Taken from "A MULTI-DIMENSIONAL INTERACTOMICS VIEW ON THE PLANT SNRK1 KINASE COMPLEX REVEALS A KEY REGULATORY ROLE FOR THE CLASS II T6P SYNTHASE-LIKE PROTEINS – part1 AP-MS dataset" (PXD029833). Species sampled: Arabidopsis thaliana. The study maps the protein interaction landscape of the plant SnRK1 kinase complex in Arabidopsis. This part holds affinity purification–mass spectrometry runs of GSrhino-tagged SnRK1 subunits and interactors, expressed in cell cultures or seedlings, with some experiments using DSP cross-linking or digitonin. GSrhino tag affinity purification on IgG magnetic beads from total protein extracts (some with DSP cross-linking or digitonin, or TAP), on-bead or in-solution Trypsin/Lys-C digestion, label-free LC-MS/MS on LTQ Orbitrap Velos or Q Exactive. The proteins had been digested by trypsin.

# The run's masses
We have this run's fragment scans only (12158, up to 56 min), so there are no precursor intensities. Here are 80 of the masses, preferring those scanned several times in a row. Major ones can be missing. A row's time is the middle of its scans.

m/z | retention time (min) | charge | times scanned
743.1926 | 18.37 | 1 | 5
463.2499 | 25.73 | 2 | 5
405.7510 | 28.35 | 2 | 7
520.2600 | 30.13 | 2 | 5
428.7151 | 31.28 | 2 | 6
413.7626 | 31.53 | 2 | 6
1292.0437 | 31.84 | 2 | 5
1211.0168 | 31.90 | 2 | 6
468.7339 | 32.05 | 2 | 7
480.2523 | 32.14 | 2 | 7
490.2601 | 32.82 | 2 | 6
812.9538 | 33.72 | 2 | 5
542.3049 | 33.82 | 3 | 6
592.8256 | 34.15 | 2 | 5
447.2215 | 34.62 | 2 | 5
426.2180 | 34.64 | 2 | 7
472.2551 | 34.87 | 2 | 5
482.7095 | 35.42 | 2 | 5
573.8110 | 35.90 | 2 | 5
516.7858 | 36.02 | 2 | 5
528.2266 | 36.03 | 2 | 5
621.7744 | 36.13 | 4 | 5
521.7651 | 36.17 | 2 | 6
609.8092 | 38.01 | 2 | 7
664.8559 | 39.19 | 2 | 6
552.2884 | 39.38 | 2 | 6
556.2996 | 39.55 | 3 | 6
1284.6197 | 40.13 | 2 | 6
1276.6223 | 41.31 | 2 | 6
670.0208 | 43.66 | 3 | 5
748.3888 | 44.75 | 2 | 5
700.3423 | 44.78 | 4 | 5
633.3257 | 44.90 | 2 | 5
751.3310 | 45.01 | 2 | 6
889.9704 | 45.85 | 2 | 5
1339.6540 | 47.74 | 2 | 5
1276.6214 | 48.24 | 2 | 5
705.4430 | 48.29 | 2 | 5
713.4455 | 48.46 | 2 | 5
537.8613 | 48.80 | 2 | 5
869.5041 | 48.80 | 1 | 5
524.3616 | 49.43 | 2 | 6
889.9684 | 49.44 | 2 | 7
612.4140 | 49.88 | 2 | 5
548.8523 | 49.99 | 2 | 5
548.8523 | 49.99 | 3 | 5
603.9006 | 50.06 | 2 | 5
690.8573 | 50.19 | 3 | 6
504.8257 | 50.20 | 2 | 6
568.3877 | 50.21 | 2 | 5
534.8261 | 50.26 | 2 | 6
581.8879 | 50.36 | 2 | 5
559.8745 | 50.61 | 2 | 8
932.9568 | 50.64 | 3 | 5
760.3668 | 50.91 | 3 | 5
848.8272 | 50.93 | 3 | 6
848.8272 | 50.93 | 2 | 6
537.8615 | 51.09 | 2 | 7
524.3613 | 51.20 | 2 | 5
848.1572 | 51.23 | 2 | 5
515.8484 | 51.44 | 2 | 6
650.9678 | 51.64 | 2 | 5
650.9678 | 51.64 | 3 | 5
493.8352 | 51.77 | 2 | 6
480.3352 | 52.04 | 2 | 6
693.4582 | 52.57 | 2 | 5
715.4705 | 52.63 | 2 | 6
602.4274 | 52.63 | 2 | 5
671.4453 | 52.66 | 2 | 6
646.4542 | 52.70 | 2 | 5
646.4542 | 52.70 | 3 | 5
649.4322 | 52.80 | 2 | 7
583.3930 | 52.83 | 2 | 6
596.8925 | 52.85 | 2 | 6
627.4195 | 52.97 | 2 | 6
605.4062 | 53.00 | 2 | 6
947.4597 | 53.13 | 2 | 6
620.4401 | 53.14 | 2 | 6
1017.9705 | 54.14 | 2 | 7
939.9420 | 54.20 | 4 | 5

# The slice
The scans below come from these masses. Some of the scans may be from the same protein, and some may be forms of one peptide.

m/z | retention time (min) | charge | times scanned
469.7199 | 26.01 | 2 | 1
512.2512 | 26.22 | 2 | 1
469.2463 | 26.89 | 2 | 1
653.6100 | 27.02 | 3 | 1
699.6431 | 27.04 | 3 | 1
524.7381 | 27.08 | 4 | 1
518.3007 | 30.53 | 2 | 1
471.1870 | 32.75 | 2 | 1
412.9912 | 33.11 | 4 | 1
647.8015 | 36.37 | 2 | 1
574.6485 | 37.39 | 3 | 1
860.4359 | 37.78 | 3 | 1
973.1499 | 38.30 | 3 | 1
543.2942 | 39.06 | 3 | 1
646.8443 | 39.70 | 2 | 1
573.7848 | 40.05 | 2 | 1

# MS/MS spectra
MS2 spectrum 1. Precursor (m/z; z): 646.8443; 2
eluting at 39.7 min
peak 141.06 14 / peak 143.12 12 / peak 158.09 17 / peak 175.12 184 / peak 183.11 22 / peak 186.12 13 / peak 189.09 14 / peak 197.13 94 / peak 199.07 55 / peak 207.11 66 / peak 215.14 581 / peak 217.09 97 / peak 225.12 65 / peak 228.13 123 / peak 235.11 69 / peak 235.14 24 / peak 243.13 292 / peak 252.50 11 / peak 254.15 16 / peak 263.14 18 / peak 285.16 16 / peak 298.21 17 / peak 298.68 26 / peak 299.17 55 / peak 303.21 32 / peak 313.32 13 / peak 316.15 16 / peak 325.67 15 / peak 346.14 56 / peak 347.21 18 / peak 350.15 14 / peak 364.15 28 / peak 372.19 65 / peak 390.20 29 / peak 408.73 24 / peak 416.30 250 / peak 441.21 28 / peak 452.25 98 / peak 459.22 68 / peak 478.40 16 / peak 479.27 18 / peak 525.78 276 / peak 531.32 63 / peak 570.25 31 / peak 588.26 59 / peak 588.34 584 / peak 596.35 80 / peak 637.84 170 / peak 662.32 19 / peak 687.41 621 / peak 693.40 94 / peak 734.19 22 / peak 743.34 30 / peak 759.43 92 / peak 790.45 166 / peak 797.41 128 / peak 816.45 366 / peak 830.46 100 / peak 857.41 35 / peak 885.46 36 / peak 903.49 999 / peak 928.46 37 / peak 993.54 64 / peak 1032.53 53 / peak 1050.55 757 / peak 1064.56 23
ID: ELFSEVGDLKR [secure]
Identified fragments:
158.09  y1-NH3
175.12  y1
207.11  internal FS-CO
215.14  a2
225.12  b2-H2O
235.11  internal FS
243.13  b2
303.21  y2
316.15  internal SEV
346.14  internal FSE-H2O
364.15  internal FSE
372.19  b3-H2O
390.20  b3
408.73  y7++
416.30  y3
452.25  y8++
459.22  b4-H2O
525.78  y9++
531.32  y4
588.26  b5-H2O
588.34  y5
637.84  prec-H2O++
687.41  y6
816.45  y7
903.49  y8
1032.53  y9-H2O
1050.55  y9

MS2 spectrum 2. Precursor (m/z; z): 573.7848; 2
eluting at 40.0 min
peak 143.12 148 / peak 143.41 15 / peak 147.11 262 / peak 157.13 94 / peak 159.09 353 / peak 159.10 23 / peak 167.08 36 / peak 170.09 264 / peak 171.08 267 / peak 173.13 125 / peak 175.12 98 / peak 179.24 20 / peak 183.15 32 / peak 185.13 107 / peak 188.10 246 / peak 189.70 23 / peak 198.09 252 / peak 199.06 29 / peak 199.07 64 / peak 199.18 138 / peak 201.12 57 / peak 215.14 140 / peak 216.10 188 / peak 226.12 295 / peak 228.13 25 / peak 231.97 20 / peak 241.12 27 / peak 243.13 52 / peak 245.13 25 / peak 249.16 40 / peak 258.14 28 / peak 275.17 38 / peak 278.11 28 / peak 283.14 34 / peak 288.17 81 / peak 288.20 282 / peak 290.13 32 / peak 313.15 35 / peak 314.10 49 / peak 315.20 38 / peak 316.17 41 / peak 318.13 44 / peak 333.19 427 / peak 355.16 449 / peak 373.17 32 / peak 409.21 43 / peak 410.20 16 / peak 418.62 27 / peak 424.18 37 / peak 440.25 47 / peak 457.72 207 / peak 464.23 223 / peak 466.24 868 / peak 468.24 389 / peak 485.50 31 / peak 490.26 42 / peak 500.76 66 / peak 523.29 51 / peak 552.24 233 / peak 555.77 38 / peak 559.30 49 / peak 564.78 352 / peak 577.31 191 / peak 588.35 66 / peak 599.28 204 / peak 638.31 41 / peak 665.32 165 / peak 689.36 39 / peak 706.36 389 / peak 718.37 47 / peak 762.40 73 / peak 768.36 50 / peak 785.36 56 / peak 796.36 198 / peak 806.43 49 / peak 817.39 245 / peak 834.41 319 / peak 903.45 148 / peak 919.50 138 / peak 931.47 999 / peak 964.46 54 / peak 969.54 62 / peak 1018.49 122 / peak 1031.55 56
ID: QSPQELMWK [secure]
Identified fragments:
147.11  y1
188.10  a2
198.09  b2-H2O
199.07  b2-NH3
215.14  internal EL-CO
216.10  b2
226.12  internal PQ
243.13  internal EL
245.13  internal LM
290.13  internal MW-CO
313.15  b3
316.17  y2-NH3
318.13  internal MW
333.19  y2
355.16  internal PQE
424.18  b4-NH3
457.72  y7-NH3++
464.23  y3
466.24  y7++
468.24  internal PQEL
552.24  b5-H2O
559.30  y4-H2O
564.78  prec-H2O++
577.31  y4
599.28  internal PQELM
665.32  b6-H2O
706.36  y5
785.36  internal PQELMW
796.36  b7-H2O
817.39  y6-NH3
834.41  y6
931.47  y7
1018.49  y8

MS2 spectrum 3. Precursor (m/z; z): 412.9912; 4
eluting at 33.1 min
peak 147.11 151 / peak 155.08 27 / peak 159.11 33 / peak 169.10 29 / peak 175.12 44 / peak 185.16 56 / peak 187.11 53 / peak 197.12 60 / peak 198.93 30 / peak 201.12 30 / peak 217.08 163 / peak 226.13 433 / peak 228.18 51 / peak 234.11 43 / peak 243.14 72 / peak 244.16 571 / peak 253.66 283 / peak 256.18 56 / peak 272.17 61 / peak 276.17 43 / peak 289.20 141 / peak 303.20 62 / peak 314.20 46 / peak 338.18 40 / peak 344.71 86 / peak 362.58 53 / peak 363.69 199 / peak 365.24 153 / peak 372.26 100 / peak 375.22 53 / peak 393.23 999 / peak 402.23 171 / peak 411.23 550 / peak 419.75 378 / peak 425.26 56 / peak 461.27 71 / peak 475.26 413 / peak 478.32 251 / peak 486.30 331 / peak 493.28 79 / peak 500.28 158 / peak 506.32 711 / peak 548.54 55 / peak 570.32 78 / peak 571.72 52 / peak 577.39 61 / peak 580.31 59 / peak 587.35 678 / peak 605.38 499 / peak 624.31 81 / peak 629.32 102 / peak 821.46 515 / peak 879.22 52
ID: RVHLVTDQLTNKPK [secure]
Identified fragments:
147.11  y1
197.12  b3++
217.08  internal TD
228.18  a2
243.14  internal NK
244.16  y2
253.66  b4++
256.18  b2
303.20  b5++
344.71  b6-H2O++
365.24  a3
372.26  y3
375.22  b3-H2O
393.23  b3
402.23  b7-H2O++
411.23  b7++
475.26  b8++
478.32  a4
486.30  y4
506.32  b4
570.32  y5-NH3
577.39  a5
587.35  y5
605.38  b5
821.46  b7

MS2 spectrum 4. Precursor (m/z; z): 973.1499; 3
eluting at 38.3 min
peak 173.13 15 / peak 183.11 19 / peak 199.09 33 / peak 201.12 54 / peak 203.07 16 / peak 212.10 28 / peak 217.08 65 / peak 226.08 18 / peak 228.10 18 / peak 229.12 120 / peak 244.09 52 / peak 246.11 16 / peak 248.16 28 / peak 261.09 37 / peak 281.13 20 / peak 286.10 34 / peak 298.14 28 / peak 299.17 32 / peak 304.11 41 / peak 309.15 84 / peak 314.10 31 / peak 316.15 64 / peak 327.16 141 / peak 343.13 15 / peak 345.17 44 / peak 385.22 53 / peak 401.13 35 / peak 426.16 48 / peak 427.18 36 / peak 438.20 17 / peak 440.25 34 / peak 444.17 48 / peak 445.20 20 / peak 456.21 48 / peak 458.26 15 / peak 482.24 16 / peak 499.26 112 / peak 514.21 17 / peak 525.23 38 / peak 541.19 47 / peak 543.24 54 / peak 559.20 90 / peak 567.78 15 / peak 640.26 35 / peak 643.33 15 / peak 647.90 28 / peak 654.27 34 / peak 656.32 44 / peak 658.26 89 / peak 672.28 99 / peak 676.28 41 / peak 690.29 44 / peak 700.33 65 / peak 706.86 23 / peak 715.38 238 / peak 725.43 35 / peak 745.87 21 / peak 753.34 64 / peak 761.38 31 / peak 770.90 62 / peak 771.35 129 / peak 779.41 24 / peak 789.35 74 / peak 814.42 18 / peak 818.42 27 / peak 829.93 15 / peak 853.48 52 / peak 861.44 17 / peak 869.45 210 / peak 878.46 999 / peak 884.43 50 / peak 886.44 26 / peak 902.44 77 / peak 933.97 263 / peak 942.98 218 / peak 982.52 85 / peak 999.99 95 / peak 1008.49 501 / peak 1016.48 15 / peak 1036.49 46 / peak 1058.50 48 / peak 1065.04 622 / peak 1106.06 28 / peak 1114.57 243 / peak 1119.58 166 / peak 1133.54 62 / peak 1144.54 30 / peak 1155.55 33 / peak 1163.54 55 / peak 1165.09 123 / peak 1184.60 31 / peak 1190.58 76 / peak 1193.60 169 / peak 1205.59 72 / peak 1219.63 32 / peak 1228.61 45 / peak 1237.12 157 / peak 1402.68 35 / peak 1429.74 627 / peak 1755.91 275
ID: IDSESGTVIMEPTQPNVHEQLINHTK [secure]
Identified fragments:
201.12  a2
203.07  internal DS
212.10  internal PN
217.08  internal SE
228.10  internal SGT-H2O
229.12  b2
246.11  internal SGT
248.16  y2
261.09  internal ME
286.10  internal SES-H2O
298.14  b3-H2O
304.11  internal SES
309.15  internal PTQ-H2O
316.15  b3
327.16  internal PTQ
345.17  internal SGTV
385.22  y3
427.18  b4-H2O
445.20  b4
456.21  internal EPTQ
482.24  y4-NH3
499.26  y4
514.21  b5-H2O
672.28  b7-H2O
690.29  b7
706.86  y12-NH3++
715.38  y12++
725.43  y6
770.90  y13-NH3++
771.35  b8-H2O
779.41  y13++
789.35  b8
829.93  y14++
853.48  y7
869.45  y15-H2O++
878.46  y15++
884.43  b9-H2O
902.44  b9
933.97  y16-H2O++
942.98  y16++
982.52  y8
999.99  y17-NH3++
1008.49  y17++
1065.04  y18++
1106.06  y19-NH3++
1114.57  y19++
1119.58  y9
1144.54  b21-H2O++
1165.09  y20++
1184.60  y21-H2O++
1193.60  y21++
1228.61  y22-NH3++
1237.12  y22++
1402.68  y25++
1429.74  y12
1755.91  y15

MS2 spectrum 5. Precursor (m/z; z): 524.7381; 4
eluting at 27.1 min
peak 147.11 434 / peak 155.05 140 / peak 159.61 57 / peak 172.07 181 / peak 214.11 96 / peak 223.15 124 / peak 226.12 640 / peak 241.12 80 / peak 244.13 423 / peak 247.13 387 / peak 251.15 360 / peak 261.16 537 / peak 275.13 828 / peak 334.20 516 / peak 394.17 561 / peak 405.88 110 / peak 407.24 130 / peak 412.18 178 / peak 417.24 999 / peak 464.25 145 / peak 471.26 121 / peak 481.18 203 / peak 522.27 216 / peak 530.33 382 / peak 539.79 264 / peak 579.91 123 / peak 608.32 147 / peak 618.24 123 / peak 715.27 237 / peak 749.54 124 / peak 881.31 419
ID: GNDNHNNDHHHHHLGVNK [secure]
Identified fragments:
147.11  y1
155.05  b2-NH3
172.07  b2
223.15  internal HL-CO
244.13  y2-NH3
247.13  internal HH-CO
251.15  internal HL
261.16  y2
275.13  internal HH
334.20  y6++
405.88  y10+++
407.24  internal HLGV
412.18  internal HHH
417.24  y4
471.26  y8++
481.18  internal NDNH
530.33  y5
539.79  y9++
608.32  y10++
715.27  b12++
881.31  b8

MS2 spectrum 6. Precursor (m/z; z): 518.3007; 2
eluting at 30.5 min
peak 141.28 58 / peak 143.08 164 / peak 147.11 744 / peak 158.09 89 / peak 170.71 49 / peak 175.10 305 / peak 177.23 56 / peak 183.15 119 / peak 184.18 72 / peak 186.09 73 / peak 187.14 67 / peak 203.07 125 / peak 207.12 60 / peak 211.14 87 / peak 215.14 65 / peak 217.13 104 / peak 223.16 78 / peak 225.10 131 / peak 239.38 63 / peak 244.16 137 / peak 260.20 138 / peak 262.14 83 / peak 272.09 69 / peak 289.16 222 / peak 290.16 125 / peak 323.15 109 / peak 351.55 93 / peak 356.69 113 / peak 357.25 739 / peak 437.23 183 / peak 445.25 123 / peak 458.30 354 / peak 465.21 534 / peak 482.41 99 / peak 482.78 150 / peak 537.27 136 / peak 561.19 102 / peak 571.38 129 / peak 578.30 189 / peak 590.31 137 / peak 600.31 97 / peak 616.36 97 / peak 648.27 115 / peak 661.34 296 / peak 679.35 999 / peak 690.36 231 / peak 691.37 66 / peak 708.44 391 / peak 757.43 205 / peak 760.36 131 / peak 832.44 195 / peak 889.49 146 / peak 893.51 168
ID: AAGQHITPLK [secure]
Identified fragments:
143.08  b2
147.11  y1
158.09  internal GQ-CO
183.15  internal PL-CO
186.09  internal GQ
187.14  internal IT-CO
211.14  internal PL
215.14  internal IT
260.20  y2
323.15  internal GQH
357.25  y3
437.23  a5
445.25  b9++
458.30  y4
465.21  b5
482.78  y9++
571.38  y5
578.30  b6
661.34  b7-H2O
679.35  b7
708.44  y6
889.49  b9
893.51  y8

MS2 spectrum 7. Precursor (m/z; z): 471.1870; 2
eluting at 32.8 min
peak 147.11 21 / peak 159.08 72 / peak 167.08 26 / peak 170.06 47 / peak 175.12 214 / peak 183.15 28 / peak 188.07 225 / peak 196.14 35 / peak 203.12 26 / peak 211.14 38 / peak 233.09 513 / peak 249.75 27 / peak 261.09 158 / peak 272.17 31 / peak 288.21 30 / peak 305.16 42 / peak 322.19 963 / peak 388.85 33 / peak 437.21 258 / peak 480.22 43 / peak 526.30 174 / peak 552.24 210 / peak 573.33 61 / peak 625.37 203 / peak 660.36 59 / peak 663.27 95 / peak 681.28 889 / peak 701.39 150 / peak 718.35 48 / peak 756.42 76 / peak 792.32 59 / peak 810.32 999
ID: MEEDDFR [secure]
Identified fragments:
175.12  y1
233.09  a2
261.09  b2
305.16  y2-NH3
322.19  y2
437.21  y3
552.24  y4
663.27  y5-H2O
681.28  y5
792.32  y6-H2O
810.32  y6

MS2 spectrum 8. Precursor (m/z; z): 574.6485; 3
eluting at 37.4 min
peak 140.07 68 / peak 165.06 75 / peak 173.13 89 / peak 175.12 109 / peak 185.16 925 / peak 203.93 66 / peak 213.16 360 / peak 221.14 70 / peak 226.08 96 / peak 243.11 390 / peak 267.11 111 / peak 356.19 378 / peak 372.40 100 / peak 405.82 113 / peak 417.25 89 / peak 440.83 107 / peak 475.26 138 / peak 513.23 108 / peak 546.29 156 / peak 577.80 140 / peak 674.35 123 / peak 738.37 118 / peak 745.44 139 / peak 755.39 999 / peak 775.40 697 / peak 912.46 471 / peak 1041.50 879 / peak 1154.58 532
ID: LVNQLLEHTQAQATR [secure]
Identified fragments:
175.12  y1
185.16  a2
213.16  b2
243.11  internal NQ
356.19  internal NQL
475.26  y4
546.29  y5
577.80  y10++
674.35  y6
755.39  y13++
775.40  y7
912.46  y8
1041.50  y9
1154.58  y10

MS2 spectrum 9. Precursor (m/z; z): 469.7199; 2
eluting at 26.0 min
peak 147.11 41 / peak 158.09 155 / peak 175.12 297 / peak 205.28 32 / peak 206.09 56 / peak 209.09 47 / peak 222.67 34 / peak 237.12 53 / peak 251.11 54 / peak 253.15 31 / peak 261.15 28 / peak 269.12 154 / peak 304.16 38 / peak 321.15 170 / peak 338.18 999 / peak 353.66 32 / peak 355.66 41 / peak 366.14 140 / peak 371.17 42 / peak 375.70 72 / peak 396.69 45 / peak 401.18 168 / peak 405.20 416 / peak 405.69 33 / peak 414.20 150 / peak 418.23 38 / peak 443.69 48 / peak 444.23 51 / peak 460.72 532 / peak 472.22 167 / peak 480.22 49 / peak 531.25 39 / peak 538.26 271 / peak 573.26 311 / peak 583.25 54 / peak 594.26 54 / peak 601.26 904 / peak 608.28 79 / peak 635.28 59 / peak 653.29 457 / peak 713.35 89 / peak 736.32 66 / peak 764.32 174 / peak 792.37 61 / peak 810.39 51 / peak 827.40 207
ID: ERDAEYR [secure]
Identified fragments:
158.09  y1-NH3
175.12  y1
269.12  b2-NH3
321.15  y2-NH3
338.18  y2
396.69  y6-NH3++
401.18  b3
405.20  y6++
460.72  prec-H2O++
472.22  b4
538.26  y4
573.26  a5
583.25  b5-H2O
601.26  b5
635.28  y5-H2O
653.29  y5
764.32  b6
792.37  y6-NH3

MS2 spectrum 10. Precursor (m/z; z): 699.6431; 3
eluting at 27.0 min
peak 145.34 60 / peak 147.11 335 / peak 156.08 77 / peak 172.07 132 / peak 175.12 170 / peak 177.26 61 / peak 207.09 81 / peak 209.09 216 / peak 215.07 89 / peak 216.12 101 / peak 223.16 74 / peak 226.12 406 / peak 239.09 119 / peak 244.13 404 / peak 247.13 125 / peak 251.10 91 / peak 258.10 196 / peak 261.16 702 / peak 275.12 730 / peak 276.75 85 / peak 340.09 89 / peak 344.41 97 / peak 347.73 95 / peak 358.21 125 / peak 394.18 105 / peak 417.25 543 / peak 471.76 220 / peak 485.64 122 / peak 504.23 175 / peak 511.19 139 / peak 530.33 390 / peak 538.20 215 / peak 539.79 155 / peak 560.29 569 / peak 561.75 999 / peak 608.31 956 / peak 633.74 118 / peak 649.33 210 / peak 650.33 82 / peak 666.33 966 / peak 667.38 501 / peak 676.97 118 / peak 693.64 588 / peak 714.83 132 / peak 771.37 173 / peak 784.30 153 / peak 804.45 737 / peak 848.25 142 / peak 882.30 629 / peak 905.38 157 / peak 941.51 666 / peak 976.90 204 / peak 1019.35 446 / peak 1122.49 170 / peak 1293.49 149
Relative to scan 5, the neutral mass is about 0.98 Da heavier. Recurring here: scan 5's b2, y1, y2, y4, y5, y9++ and y10++. Moved by the same mass: that scan's b8 to 882.30.
ID: GNDNHNN(+0.98)DHHHHHLGVNK [uncertain]; or GNDNHN(+0.98)NDHHHHHLGVNK [uncertain]; or GNDN(+0.98)HNNDHHHHHLGVNK [outside chance]
The fragments leave the site open.
Identified fragments (best match):
147.11  y1
172.07  b2
244.13  y2-NH3
247.13  internal HH-CO
261.16  y2
275.12  internal HH
417.25  y4
530.33  y5
538.20  b5
539.79  y9++
608.31  y10++
693.64  prec-H2O+++
714.83  y12-NH3++
784.30  b13++
804.45  y7
882.30  b8
941.51  y8
1019.35  b9

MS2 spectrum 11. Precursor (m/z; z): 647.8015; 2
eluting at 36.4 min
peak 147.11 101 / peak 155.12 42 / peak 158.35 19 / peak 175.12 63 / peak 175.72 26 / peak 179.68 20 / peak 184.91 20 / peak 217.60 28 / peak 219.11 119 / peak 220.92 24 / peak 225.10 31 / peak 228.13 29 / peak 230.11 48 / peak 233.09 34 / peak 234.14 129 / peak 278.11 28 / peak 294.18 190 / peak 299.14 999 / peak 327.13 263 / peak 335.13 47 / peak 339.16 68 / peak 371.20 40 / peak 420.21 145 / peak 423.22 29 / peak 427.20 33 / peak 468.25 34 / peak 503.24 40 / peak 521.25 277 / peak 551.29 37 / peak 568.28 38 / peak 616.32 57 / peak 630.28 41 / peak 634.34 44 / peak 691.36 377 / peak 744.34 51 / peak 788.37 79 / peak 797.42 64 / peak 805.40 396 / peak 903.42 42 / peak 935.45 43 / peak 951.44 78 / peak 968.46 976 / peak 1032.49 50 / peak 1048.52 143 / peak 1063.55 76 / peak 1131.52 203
ID: YYYNGLTGESK [secure]
Identified fragments:
147.11  y1
234.14  y2
278.11  internal YN
299.14  a2
327.13  b2
335.13  internal YNG
420.21  y4
503.24  y5-H2O
521.25  y5
634.34  y6
691.36  y7
788.37  y8-NH3
805.40  y8
951.44  y9-NH3
968.46  y9
1131.52  y10

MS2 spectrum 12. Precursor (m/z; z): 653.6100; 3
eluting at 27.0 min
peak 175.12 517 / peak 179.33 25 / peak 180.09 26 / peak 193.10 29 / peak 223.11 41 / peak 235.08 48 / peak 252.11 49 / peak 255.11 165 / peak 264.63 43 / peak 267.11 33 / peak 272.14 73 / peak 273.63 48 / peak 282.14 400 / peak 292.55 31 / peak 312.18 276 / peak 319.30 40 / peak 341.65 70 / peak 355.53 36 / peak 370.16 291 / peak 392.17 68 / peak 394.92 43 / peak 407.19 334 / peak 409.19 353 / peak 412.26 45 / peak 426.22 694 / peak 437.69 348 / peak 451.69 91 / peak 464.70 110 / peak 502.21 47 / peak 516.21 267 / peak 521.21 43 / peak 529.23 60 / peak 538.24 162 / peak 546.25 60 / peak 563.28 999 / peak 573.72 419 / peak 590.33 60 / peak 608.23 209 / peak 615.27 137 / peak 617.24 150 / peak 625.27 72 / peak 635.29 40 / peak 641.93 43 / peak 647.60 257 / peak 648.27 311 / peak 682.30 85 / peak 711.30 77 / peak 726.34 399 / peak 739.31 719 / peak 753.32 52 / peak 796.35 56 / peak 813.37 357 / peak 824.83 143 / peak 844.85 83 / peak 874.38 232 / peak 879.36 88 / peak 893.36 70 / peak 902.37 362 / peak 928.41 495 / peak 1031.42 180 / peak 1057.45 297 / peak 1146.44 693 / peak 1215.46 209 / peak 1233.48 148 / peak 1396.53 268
ID: DRHESGGYEDSYHNHR [secure]
Identified fragments:
175.12  y1
252.11  internal HN
255.11  b2-NH3
267.11  internal HE
272.14  b2
273.63  y4-NH3++
282.14  y4++
312.18  y2
341.65  b6++
370.16  b7++
392.17  b3-NH3
407.19  y6++
409.19  b3
426.22  y3
451.69  b8++
464.70  y7++
516.21  b9++
521.21  b4-NH3
529.23  y8++
538.24  b4
546.25  y4-NH3
563.28  y4
573.72  b10++
615.27  y15+++
617.24  b11++
625.27  b5
647.60  prec-H2O+++
682.30  b6
726.34  y5
739.31  b7
796.35  y6-NH3
813.37  y6
874.38  a8
902.37  b8
928.41  y7
1031.42  b9
1057.45  y8
1146.44  b10
1215.46  b11-H2O
1233.48  b11
1396.53  b12

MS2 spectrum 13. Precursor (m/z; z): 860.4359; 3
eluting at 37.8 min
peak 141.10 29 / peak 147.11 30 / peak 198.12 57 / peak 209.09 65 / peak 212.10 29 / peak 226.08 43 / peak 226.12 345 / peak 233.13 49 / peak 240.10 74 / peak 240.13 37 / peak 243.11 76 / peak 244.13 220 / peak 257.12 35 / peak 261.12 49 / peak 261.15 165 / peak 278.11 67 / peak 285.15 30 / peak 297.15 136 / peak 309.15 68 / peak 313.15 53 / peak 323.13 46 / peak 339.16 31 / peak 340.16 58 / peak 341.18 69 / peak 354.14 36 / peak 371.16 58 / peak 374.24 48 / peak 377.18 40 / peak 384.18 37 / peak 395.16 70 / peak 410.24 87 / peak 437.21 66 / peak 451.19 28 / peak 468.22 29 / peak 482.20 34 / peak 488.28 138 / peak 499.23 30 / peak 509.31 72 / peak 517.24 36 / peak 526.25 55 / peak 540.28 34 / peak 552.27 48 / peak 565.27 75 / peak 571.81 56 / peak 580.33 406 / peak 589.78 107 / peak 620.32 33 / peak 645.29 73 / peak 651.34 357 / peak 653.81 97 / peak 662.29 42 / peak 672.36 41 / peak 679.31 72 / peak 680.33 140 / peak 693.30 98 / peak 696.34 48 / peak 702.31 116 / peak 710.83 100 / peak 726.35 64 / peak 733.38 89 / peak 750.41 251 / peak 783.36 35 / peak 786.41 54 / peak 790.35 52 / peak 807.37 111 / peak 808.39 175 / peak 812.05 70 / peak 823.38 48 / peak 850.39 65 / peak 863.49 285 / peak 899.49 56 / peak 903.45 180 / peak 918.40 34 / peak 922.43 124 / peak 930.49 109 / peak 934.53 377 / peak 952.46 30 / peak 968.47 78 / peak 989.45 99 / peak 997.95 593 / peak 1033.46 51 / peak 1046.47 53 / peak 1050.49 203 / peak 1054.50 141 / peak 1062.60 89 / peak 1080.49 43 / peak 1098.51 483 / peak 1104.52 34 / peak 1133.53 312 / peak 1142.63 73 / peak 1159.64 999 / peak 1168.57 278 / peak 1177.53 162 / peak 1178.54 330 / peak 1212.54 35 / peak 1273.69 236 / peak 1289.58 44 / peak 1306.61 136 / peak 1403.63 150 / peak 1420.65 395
ID: KDPPNQQNQQQNPQALVYNINK [secure]
Identified fragments:
147.11  y1
212.10  internal PN
226.12  b2-H2O
243.11  internal NQ
244.13  b2
257.12  internal QQ
261.15  y2
278.11  internal YN
297.15  internal PQA
309.15  internal PPN
340.16  internal PNQ
341.18  b3
371.16  internal NQQ
374.24  y3
377.18  internal VYN
410.24  internal PQAL
437.21  internal PPNQ
468.22  internal PNQQ
488.28  y4
499.23  internal QQNQ
509.31  internal PQALV
517.24  b9-NH3++
552.27  b5
565.27  internal PPNQQ
571.81  y10-NH3++
580.33  y10++
589.78  b10++
645.29  b11-NH3++
651.34  y5
653.81  b11++
679.31  internal PPNQQN
680.33  b6
702.31  b12-NH3++
710.83  b12++
733.38  y6-NH3
750.41  y6
808.39  b7
823.38  b14++
850.39  b15-NH3++
863.49  y7
922.43  b8
934.53  y8
1033.46  b9-NH3
1050.49  b9
1062.60  y9
1142.63  y10-NH3
1159.64  y10
1168.57  y20++
1178.54  b10
1273.69  y11
1289.58  b11-NH3
1306.61  b11
1403.63  b12-NH3
1420.65  b12

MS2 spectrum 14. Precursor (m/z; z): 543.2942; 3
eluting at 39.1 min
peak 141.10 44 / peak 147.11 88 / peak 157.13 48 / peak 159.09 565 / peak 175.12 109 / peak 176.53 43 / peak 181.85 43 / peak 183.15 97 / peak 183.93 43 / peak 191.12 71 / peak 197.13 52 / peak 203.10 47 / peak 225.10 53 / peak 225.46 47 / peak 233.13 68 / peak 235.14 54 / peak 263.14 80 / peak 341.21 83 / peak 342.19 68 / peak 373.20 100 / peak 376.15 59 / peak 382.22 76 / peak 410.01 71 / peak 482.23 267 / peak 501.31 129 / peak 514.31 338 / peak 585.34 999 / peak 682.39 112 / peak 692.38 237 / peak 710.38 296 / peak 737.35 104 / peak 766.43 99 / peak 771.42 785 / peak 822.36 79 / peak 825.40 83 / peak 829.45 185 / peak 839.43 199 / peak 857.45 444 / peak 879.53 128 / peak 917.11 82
ID: EDVRPIFWANRPK [probable]
Identified fragments:
147.11  y1
159.09  W immonium
342.19  internal ANR
482.23  b4-H2O
514.31  y4
585.34  y5
682.39  a6
692.38  b6-H2O
710.38  b6
771.42  y6
829.45  a7
839.43  b7-H2O
857.45  b7

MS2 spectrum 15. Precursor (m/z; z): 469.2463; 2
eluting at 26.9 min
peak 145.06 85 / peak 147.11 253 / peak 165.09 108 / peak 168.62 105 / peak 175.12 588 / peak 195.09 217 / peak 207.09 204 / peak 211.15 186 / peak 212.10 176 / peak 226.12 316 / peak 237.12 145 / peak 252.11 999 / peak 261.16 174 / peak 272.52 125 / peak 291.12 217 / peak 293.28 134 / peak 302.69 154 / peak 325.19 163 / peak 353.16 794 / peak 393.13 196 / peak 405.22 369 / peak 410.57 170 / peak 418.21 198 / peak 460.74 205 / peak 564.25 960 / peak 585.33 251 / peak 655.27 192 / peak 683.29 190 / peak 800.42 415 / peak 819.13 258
ID: HNTPNLNK [secure]
Identified fragments:
147.11  y1
212.10  internal PN
252.11  b2
261.16  y2
325.19  internal PNL
353.16  b3
564.25  b5
585.33  y5
800.42  y7

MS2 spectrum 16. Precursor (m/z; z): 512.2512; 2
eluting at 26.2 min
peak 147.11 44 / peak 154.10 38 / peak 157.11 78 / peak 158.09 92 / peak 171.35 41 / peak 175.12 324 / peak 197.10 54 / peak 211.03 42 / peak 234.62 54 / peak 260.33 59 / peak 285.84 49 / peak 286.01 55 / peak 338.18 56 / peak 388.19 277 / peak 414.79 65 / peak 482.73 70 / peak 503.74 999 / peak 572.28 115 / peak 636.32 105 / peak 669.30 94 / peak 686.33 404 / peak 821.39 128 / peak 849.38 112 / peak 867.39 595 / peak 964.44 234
ID: RGSSPSNYR [secure]
Identified fragments:
157.11  y1-H2O
158.09  y1-NH3
175.12  y1
197.10  b2-NH3
338.18  y2
388.19  b4
503.74  prec-NH3++
572.28  b6
636.32  y5
669.30  b7-NH3
686.33  b7
821.39  a8
849.38  b8
867.39  y8

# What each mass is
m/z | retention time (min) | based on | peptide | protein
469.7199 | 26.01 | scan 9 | ERDAEYR | RNU1
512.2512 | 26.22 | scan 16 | RGSSPSNYR | Flowering time control protein FCA (A0A5S9XUY3)
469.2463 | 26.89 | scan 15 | HNTPNLNK | F12P21.4
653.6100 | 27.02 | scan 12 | DRHESGGYEDSYHNHR | Flowering time control protein FCA (A0A5S9XUY3)
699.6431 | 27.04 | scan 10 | GNDNHNN(+0.98)DHHHHHLGVNK (site uncertain) | VQ domain-containing protein (A0A178UU33)
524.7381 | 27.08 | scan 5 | GNDNHNNDHHHHHLGVNK | VQ domain-containing protein (A0A178UU33)
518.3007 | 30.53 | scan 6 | AAGQHITPLK | Flowering time control protein FCA (A0A5S9XUY3)
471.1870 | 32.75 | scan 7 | MEEDDFR | RNU1
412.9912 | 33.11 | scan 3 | RVHLVTDQLTNKPK | RNU1
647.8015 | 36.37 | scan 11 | YYYNGLTGESK | Flowering time control protein FCA (A0A5S9XUY3)
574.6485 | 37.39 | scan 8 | LVNQLLEHTQAQATR | TIF3E1
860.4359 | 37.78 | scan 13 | KDPPNQQNQQQNPQALVYNINK | VQ domain-containing protein (A0A178UU33)
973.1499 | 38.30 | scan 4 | IDSESGTVIMEPTQPNVHEQLINHTK | TIF3E1
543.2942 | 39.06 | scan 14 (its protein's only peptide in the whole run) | EDVRPIFWANRPK | MTHFR1 (or a close relative) (rests on one peptide)
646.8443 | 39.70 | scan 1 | ELFSEVGDLKR | ALY2
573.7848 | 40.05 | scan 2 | QSPQELMWK | Flowering time control protein FCA (A0A5S9XUY3)

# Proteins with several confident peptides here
- Scans 2, 6, 11, 12 and 16: 5 peptides of Flowering time control protein FCA (C24_LOCUS18204, A0A5S9XUY3). These scans cover residues 42-57, 85-93, 532-541, 734-744 and 862-870 of its 873 residues.
- Scans 3, 7 and 9: 3 peptides of U1 small nuclear ribonucleoprotein 70 kDa (RNU1, Q42404). These scans cover residues 166-179, 370-376 and 403-409 of its 427 residues.
- Scans 4 and 8: 2 peptides of Eukaryotic translation initiation factor 3 subunit E (TIF3E1, Q9C5Z3). These scans cover residues 393-418 and 427-441 of its 441 residues.
- Scans 5, 10 and 13: 2 peptides of VQ domain-containing protein (At5g46780, A0A178UU33). These scans cover residues 8-25 and 32-53 of its 237 residues.